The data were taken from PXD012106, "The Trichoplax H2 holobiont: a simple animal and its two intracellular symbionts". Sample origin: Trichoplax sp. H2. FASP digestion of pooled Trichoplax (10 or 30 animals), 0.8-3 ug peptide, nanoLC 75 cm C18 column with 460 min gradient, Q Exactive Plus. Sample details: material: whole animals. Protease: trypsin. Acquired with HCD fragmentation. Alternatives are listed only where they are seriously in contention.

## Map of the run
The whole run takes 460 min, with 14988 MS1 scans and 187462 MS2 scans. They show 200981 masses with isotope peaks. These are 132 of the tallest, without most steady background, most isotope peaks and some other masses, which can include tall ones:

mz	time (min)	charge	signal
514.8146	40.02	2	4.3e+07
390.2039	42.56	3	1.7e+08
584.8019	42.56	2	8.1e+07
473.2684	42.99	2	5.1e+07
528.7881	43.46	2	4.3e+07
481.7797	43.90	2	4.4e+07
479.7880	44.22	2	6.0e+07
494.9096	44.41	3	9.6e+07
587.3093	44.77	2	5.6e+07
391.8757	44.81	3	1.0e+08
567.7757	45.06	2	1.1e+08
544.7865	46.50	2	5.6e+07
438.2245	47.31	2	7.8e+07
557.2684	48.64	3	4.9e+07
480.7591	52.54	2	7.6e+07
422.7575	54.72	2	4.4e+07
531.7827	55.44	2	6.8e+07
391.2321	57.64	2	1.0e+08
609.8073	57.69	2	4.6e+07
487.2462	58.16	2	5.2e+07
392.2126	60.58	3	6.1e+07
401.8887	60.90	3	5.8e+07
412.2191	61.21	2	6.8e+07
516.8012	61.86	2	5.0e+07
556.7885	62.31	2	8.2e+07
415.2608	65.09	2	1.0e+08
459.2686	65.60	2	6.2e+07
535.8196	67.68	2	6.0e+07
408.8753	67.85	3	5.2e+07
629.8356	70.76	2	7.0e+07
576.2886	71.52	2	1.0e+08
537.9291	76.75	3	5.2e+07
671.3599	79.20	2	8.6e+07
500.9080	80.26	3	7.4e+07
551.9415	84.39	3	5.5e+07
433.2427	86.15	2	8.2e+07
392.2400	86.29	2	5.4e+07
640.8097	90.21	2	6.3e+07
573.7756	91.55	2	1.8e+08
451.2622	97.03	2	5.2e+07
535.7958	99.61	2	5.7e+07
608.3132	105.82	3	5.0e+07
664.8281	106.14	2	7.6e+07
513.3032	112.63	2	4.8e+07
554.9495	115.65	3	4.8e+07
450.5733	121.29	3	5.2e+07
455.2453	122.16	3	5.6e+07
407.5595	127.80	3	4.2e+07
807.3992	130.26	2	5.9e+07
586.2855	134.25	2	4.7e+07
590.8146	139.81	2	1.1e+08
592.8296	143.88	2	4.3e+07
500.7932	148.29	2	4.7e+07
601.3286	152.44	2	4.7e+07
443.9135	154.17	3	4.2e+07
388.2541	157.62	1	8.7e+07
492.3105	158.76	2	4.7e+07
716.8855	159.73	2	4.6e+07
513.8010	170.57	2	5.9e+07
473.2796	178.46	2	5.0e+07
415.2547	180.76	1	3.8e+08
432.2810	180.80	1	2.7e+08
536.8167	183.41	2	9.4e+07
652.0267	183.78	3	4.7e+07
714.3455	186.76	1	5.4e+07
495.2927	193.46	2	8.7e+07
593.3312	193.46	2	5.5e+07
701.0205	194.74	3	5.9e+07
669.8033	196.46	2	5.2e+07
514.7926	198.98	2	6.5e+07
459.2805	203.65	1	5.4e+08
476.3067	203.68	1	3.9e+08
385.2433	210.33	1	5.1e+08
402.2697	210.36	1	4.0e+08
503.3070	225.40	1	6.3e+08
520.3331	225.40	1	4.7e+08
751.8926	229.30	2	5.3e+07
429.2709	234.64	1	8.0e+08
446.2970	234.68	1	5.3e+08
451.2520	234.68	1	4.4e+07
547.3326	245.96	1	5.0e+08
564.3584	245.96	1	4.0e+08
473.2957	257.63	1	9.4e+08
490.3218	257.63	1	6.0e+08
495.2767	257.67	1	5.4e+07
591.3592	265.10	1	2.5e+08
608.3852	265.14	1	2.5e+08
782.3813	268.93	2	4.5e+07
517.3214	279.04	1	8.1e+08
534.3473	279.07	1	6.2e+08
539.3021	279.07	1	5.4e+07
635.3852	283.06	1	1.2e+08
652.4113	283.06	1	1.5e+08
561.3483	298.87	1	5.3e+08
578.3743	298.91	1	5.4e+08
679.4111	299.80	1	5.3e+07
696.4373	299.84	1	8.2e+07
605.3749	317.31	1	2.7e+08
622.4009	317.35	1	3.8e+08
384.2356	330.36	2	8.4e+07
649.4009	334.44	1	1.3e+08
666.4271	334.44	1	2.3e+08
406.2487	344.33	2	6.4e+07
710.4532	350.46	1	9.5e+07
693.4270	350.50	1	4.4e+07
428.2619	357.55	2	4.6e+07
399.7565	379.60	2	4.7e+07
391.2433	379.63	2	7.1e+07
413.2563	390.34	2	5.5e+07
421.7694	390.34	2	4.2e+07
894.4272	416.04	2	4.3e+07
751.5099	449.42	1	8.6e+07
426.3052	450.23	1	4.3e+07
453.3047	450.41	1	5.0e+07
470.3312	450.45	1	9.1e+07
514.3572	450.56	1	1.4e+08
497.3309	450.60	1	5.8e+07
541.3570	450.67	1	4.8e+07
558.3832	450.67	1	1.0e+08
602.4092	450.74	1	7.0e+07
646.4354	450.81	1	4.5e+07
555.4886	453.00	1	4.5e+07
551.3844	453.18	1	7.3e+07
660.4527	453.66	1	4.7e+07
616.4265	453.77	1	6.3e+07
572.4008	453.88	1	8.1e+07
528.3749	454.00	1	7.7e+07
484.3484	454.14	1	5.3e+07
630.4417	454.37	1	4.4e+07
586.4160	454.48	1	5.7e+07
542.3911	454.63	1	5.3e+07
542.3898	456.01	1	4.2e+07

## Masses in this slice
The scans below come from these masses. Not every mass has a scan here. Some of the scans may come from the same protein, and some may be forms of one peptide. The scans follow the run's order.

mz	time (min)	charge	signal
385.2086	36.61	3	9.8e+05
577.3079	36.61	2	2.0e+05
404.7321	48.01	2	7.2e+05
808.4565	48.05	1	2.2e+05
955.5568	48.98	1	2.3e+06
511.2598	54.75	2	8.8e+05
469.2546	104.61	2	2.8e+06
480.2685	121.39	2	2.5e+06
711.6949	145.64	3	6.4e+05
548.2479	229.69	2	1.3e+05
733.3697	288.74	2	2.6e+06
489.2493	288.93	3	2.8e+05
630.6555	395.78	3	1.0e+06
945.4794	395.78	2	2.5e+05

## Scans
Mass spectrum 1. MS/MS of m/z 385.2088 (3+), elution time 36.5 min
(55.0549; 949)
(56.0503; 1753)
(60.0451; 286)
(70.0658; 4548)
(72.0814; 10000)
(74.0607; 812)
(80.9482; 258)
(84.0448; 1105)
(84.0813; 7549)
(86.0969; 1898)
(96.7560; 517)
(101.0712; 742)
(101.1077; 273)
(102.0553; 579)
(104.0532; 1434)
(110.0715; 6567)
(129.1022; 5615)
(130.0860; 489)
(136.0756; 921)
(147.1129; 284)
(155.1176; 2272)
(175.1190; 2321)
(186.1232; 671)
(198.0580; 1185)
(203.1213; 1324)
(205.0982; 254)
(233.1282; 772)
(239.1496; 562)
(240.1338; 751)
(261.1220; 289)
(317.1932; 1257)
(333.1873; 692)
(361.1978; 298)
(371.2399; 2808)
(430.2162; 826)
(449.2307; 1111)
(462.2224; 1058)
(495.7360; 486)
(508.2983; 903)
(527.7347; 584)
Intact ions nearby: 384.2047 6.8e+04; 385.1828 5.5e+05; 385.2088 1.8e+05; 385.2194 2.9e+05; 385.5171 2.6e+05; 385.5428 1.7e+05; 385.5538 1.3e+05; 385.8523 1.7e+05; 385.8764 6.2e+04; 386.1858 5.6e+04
Candidates, best first: {"KQPYEHPVR": "confident"}
From: Transmembrane 9 superfamily member (TRIADDRAFT_27647, B3S1C0, Trichoplax adhaerens)
Assigned peaks:
y1 +R: 175.1190
y3 +PV: 371.2399
y3²⁺: 186.1232
y4 +H: 508.2983
y7²⁺ +PYE: 449.2307
b2-H2O: 239.1496
b2-NH3: 240.1338
a1: 101.1077
PY-CO internal: 233.1282
PY internal: 261.1220
immonium P: 70.0658
immonium V: 72.0814
immonium E-H2O: 84.0448
immonium K-NH3: 84.0813
immonium Q: 101.0712
immonium E: 102.0553
immonium H: 110.0715
immonium Y: 136.0756

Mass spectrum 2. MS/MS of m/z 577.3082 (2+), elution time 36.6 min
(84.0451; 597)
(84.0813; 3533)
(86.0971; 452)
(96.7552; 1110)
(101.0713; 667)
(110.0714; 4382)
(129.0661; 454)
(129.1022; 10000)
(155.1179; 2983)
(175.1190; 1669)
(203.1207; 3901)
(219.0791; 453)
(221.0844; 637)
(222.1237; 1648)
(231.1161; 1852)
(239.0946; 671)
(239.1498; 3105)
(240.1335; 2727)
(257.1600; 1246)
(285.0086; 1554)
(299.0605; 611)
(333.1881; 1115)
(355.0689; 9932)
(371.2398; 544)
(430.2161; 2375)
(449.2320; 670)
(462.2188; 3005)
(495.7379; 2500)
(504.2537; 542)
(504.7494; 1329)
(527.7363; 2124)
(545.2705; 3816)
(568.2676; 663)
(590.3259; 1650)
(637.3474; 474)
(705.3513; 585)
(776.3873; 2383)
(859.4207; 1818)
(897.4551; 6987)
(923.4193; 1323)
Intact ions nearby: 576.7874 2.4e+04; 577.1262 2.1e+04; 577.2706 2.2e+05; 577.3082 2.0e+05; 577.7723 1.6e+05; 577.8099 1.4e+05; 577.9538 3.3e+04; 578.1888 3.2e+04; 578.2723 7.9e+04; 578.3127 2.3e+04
The same neutral mass as scan 1, at another charge and at about the same time. The peaks in common include that scan's y1, y3 and y7²⁺.
Candidates, best first: {"KQPYEHPVR": "fairly confident"}
From: Transmembrane 9 superfamily member (TRIADDRAFT_27647, B3S1C0, Trichoplax adhaerens)
Assigned peaks:
y1 +R: 175.1190
y3 +PV: 371.2398
y5 +EH: 637.3474
y7 +PY: 897.4551
y7²⁺: 449.2320
b2 +KQ: 257.1600
y8-H2O²⁺: 504.2537
y8-NH3²⁺: 504.7494
b2-H2O: 239.1498
b2-NH3: 240.1335
immonium E-H2O: 84.0451
immonium K-NH3: 84.0813
immonium Q: 101.0713
immonium H: 110.0714
Probable co-eluting peptide: VMM(+15.99)ADKETGR/2 at m/z 577.27, with b2 231.1161, y3 333.1881, y5 590.3259, y6 705.3513, y7 776.3873, y8 923.4193

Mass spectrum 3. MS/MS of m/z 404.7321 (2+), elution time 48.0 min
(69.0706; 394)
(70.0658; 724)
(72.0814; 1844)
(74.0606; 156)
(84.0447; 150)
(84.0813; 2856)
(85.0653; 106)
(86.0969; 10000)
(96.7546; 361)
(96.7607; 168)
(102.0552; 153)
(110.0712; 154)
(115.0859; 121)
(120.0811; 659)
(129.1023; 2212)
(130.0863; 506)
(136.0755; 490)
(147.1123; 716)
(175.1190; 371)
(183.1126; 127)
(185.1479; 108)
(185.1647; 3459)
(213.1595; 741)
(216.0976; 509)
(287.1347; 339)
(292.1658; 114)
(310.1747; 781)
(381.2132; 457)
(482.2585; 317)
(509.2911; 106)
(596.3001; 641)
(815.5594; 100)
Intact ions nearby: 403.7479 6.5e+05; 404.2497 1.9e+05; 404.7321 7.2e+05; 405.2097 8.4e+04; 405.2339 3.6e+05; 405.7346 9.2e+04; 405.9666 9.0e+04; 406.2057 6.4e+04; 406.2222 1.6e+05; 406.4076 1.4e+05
Candidates, best first: {"IVNTAYK": "confident"}
From: Transmembrane 9 superfamily member (TRIADDRAFT_27647, B3S1C0, Trichoplax adhaerens)
Assigned peaks:
y1 +K: 147.1123
y2 +Y: 310.1747
y3 +A: 381.2132
y4 +T: 482.2585
y5 +N: 596.3001
b2 +IV: 213.1595
y1-H2O: 129.1023
y1-NH3: 130.0863
y2-H2O: 292.1658
a2: 185.1647
NT internal: 216.0976
NTA internal: 287.1347
immonium V: 72.0814
immonium T: 74.0606
immonium K-NH3: 84.0813
immonium L/I: 86.0969
immonium Y: 136.0755

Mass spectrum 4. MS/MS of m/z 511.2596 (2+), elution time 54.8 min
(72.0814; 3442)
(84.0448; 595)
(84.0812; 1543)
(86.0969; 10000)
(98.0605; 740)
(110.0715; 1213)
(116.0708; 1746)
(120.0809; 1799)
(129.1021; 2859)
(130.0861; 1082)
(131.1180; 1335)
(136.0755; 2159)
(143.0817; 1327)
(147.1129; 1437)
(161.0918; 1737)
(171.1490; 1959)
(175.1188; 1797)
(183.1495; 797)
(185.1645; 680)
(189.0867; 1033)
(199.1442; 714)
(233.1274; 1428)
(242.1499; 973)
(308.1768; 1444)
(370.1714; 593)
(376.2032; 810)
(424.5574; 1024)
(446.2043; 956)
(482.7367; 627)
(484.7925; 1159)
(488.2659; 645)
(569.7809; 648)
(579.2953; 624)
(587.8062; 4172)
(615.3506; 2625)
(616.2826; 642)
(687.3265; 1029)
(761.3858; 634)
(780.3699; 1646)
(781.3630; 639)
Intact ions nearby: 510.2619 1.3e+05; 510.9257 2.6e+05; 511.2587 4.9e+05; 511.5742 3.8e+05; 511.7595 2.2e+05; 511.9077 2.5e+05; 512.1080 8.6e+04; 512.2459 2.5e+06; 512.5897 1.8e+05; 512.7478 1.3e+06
Candidates, best first: {"IQYEHGFK": "fairly confident"}
From: Transmembrane 9 superfamily member (TRIADDRAFT_27647, B3S1C0, Trichoplax adhaerens)
Assigned peaks:
y1 +K: 147.1129
y4 +HGF: 488.2659
y6 +YE: 780.3699
b2 +IQ: 242.1499
y1-H2O: 129.1021
y1-NH3: 130.0861
y7-NH3²⁺: 446.2043
immonium E-H2O: 84.0448
immonium K-NH3: 84.0812
immonium L/I: 86.0969
immonium H: 110.0715
immonium F: 120.0809
immonium Y: 136.0755

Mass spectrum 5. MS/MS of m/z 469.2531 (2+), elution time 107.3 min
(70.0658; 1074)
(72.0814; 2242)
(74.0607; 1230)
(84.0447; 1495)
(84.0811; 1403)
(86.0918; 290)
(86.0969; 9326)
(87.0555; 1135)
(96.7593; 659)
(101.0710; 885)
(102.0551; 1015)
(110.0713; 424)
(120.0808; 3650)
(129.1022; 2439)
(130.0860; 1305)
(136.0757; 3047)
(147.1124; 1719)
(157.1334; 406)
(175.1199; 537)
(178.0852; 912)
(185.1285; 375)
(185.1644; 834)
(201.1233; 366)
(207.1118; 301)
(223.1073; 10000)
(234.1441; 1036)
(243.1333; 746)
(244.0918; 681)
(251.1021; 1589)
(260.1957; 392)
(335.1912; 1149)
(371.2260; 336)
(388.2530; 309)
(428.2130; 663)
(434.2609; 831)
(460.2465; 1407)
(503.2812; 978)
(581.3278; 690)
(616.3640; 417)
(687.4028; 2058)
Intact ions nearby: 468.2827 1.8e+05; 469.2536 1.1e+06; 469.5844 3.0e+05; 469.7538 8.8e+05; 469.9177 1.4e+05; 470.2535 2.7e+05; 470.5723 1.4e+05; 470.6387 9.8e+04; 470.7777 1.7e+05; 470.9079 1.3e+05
Candidates, best first: {"SYALDQIK": "confident"}
From: Transmembrane 9 superfamily member (TRIADDRAFT_27647, B3S1C0, Trichoplax adhaerens)
Assigned peaks:
y1 +K: 147.1124
y2 +I: 260.1957
y3 +Q: 388.2530
y4 +D: 503.2812
y5 +L: 616.3640
y6 +A: 687.4028
b2 +SY: 251.1021
y1-H2O: 129.1022
y1-NH3: 130.0860
y3-NH3: 371.2260
a2: 223.1073
p-H2O²⁺: 460.2465
AL-CO internal: 157.1334
AL internal: 185.1285
DQ internal: 244.0918
ALDQ internal: 428.2130
immonium Q-NH3: 84.0447
immonium K-NH3: 84.0811
immonium L/I: 86.0969
immonium Q: 101.0710
immonium Y: 136.0757

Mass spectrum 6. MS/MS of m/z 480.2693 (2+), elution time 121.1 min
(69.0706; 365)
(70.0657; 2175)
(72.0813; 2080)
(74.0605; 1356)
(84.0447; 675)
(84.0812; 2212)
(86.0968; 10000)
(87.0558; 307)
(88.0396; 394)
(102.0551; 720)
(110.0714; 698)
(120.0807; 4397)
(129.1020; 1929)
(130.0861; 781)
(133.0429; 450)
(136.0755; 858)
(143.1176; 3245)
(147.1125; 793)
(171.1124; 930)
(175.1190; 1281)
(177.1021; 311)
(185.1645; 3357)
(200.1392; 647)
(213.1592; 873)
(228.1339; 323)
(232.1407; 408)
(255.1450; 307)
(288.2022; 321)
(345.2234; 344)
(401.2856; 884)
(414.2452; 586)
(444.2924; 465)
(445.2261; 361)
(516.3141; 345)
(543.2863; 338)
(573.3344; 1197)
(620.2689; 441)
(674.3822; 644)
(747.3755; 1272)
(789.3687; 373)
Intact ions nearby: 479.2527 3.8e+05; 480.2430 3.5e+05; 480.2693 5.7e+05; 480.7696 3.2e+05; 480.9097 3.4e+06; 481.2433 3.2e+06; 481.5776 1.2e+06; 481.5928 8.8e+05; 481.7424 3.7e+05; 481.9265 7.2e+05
Candidates, best first: {"IVGFEAAPR": "confident"}
From: Transmembrane 9 superfamily member (TRIADDRAFT_27647, B3S1C0, Trichoplax adhaerens)
Assigned peaks:
y1 +R: 175.1190
y4 +AAP: 414.2452
y5 +E: 543.2863
y7 +GF: 747.3755
b2 +IV: 213.1592
y2-NH3: 255.1450
a2: 185.1645
immonium P: 70.0657
immonium V: 72.0813
immonium E-H2O: 84.0447
immonium L/I: 86.0968
immonium E: 102.0551
immonium F: 120.0807
Probable co-eluting peptide: KTTC(+57.02)EFTGDILR/3 at m/z 480.91, with y2 288.2022, y3 401.2856, y4 516.3141, y5 573.3344, b5 620.2689, y6 674.3822

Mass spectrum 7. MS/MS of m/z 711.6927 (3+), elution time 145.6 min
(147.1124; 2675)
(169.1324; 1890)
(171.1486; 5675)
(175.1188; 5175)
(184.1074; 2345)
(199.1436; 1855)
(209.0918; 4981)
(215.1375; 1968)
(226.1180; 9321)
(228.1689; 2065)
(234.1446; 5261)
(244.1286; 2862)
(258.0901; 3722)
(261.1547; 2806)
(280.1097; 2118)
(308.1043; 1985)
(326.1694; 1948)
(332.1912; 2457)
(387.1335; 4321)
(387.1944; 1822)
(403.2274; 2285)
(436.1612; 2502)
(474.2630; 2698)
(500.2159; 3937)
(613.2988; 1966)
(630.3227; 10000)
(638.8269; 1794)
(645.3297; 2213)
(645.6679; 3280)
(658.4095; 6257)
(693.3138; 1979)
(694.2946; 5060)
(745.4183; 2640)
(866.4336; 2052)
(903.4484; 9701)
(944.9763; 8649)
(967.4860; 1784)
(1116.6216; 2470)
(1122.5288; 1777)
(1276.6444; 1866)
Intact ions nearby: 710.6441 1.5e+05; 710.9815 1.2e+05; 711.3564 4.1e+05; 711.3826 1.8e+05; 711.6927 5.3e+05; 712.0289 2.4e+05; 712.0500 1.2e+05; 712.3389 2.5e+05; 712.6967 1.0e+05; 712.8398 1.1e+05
Candidates, best first: {"DKPC(+57.02)EILC(+57.02)GSADKPITISK with an M+1 precursor": "fairly confident"}
From: Transmembrane 9 superfamily member (TRIADDRAFT_27647, B3S1C0, Trichoplax adhaerens)
Assigned peaks:
y1 +K: 147.1124
y2 +S: 234.1446
y6: 658.4095
y11: 1116.6216
y12 +C(+57.02): 1276.6444
y12²⁺: 638.8269
y17²⁺: 944.9763
b2 +DK: 244.1286
y12-NH3²⁺: 630.3227
b2-H2O: 226.1180
b8-NH3²⁺: 500.2159
PC(+57.02)E internal: 387.1335
PC(+57.02)EIL internal: 613.2988

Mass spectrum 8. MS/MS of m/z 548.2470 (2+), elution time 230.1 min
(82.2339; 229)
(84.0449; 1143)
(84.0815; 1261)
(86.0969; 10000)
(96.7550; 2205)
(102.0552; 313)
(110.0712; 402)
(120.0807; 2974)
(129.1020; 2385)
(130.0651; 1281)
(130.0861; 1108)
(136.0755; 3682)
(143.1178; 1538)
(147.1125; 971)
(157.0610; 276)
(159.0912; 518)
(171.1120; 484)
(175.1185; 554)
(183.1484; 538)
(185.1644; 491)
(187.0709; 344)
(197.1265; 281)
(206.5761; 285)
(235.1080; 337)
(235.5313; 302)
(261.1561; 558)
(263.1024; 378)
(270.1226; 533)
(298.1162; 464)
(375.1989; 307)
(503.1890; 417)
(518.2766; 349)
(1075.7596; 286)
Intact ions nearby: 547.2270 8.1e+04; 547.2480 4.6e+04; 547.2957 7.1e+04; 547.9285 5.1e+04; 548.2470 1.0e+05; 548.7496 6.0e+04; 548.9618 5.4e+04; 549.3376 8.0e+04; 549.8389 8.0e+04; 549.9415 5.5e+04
Candidates, best first: unknown

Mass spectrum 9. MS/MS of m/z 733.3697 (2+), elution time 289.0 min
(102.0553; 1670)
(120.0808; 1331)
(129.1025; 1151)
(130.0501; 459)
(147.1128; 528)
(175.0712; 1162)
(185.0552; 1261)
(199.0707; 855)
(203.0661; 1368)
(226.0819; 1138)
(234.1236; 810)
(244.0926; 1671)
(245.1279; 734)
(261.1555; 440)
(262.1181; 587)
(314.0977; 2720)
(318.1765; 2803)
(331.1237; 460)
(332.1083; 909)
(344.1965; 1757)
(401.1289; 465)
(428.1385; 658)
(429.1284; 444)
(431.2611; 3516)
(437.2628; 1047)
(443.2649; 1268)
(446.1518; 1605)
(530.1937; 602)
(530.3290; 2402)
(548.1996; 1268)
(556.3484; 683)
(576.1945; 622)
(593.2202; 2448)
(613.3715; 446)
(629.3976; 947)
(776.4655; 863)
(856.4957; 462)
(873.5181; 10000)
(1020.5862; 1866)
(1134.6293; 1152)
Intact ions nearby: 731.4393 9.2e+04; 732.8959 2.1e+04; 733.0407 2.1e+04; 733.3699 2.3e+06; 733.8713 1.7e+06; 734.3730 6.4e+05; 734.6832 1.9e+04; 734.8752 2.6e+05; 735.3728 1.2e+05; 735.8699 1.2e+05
Candidates, best first: {"DSENFPFVVLGNK": "confident"}
From: Rab7 protein (TRIADDRAFT_20105, B3RID8, Trichoplax adhaerens)
Assigned peaks:
y1 +K: 147.1128
y2 +N: 261.1555
y3 +G: 318.1765
y4 +L: 431.2611
y5 +V: 530.3290
y6 +V: 629.3976
y7 +F: 776.4655
y8 +P: 873.5181
y8²⁺: 437.2628
y9 +F: 1020.5862
y10 +N: 1134.6293
b2 +DS: 203.0661
b3 +E: 332.1083
b4 +N: 446.1518
b5 +F: 593.2202
y1-H2O: 129.1025
y8-NH3: 856.4957
b2-H2O: 185.0552
b3-H2O: 314.0977
b4-H2O: 428.1385
b4-NH3: 429.1284
b5-NH3: 576.1945
a2: 175.0712
EN-H2O internal: 226.0819
NF-CO internal: 234.1236
EN internal: 244.0926
FP internal: 245.1279
NF internal: 262.1181
SEN internal: 331.1237
PFV internal: 344.1965
PFVV internal: 443.2649
PFVVL internal: 556.3484
PFVVLG internal: 613.3715
immonium E: 102.0553
immonium F: 120.0808

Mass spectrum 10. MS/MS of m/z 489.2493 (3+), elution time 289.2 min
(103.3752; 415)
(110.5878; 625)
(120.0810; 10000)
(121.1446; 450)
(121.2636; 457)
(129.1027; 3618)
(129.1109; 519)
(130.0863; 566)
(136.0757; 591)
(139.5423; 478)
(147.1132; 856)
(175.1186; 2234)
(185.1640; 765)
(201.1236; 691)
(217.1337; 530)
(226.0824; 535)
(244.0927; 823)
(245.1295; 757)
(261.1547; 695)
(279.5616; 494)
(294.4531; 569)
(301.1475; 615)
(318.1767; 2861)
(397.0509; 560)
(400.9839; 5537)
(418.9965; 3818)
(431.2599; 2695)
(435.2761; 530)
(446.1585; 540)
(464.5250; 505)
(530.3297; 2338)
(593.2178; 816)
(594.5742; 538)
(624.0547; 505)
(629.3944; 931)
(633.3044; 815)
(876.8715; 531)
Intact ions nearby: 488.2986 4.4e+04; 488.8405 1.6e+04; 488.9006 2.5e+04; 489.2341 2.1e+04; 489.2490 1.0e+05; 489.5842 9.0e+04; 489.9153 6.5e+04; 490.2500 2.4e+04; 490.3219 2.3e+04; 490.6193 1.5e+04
Same neutral mass as scan 9, at another charge and at about the same time. The peaks in common include scan 9's b5, y1, y2, y3, y4, y5 and y6.
Candidates, best first: {"DSENFPFVVLGNK": "confident"}
From: Rab7 protein (TRIADDRAFT_20105, B3RID8, Trichoplax adhaerens)
Assigned peaks:
y1 +K: 147.1132
y2 +N: 261.1547
y3 +G: 318.1767
y4 +L: 431.2599
y5 +V: 530.3297
y6 +V: 629.3944
b5: 593.2178
y1-H2O: 129.1027
y1-NH3: 130.0863
y3-NH3: 301.1475
FP-CO internal: 217.1337
EN-H2O internal: 226.0824
EN internal: 244.0927
FP internal: 245.1295
immonium F: 120.0810

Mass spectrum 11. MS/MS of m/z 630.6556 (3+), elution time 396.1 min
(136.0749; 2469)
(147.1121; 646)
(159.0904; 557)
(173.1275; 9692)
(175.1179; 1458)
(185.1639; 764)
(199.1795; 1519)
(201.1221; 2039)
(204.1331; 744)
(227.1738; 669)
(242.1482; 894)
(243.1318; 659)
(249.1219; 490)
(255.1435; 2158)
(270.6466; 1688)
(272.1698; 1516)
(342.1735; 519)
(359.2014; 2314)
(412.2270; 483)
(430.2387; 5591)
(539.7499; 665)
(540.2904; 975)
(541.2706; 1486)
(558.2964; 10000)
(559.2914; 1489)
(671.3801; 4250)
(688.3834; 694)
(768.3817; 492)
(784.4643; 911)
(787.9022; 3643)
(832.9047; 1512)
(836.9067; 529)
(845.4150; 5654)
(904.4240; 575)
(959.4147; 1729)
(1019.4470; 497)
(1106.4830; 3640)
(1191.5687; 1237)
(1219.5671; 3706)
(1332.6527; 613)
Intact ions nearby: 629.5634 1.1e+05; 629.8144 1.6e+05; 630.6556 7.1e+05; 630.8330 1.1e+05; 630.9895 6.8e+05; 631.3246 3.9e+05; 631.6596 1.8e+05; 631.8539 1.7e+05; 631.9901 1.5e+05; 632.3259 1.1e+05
Candidates, best first: {"SLDGWRDEFLIQASPR": "confident"}
From: Rab7 protein (TRIADDRAFT_20105, B3RID8, Trichoplax adhaerens)
Assigned peaks:
y1 +R: 175.1179
y2 +P: 272.1698
y3 +S: 359.2014
y4 +A: 430.2387
y5 +Q: 558.2964
y6 +I: 671.3801
y7 +L: 784.4643
y13²⁺: 787.9022
y14²⁺ +D: 845.4150
b2 +SL: 201.1221
b8: 959.4147
b9 +F: 1106.4830
b10 +L: 1219.5671
b11 +I: 1332.6527
y2-NH3: 255.1435
y3-NH3: 342.1735
y4-H2O: 412.2270
y5-H2O: 540.2904
y5-NH3: 541.2706
y5-H2O²⁺: 270.6466
y14-NH3²⁺: 836.9067
a2: 173.1275
a10: 1191.5687
LI-CO internal: 199.1795
LI internal: 227.1738
IQ internal: 242.1482
immonium W: 159.0904

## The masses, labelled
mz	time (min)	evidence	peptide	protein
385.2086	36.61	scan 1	KQPYEHPVR	Transmembrane 9 superfamily member (B3S1C0)
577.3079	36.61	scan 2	KQPYEHPVR	Transmembrane 9 superfamily member (B3S1C0)
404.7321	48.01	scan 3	IVNTAYK	Transmembrane 9 superfamily member (B3S1C0)
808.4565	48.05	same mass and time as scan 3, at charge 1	IVNTAYK	Transmembrane 9 superfamily member (B3S1C0)
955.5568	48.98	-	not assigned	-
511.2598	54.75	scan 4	IQYEHGFK	Transmembrane 9 superfamily member (B3S1C0)
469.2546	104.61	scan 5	SYALDQIK	Transmembrane 9 superfamily member (B3S1C0)
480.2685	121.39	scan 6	IVGFEAAPR	Transmembrane 9 superfamily member (B3S1C0)
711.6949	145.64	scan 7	DKPC(+57.02)EILC(+57.02)GSADKPITISK with an M+1 precursor	Transmembrane 9 superfamily member (B3S1C0)
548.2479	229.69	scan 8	not assigned	-
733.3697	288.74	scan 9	DSENFPFVVLGNK	Rab7 protein (B3RID8)
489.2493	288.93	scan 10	DSENFPFVVLGNK	Rab7 protein (B3RID8)
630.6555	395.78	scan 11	SLDGWRDEFLIQASPR	Rab7 protein (B3RID8)
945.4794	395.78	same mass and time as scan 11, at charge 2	SLDGWRDEFLIQASPR	Rab7 protein (B3RID8)

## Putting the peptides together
- Scans 1, 2, 3, 4, 5, 6 and 7: 6 peptides of Transmembrane 9 superfamily member (TRIADDRAFT_27647, B3S1C0, Trichoplax adhaerens). These scans cover residues 82-88, 94-112, 148-155, 187-203 and 456-464 of its 624 residues.
- Scans 9, 10 and 11: 2 peptides of Rab7 protein (TRIADDRAFT_20105, B3RID8, Trichoplax adhaerens). These scans cover residues 98-126 of its 205 residues.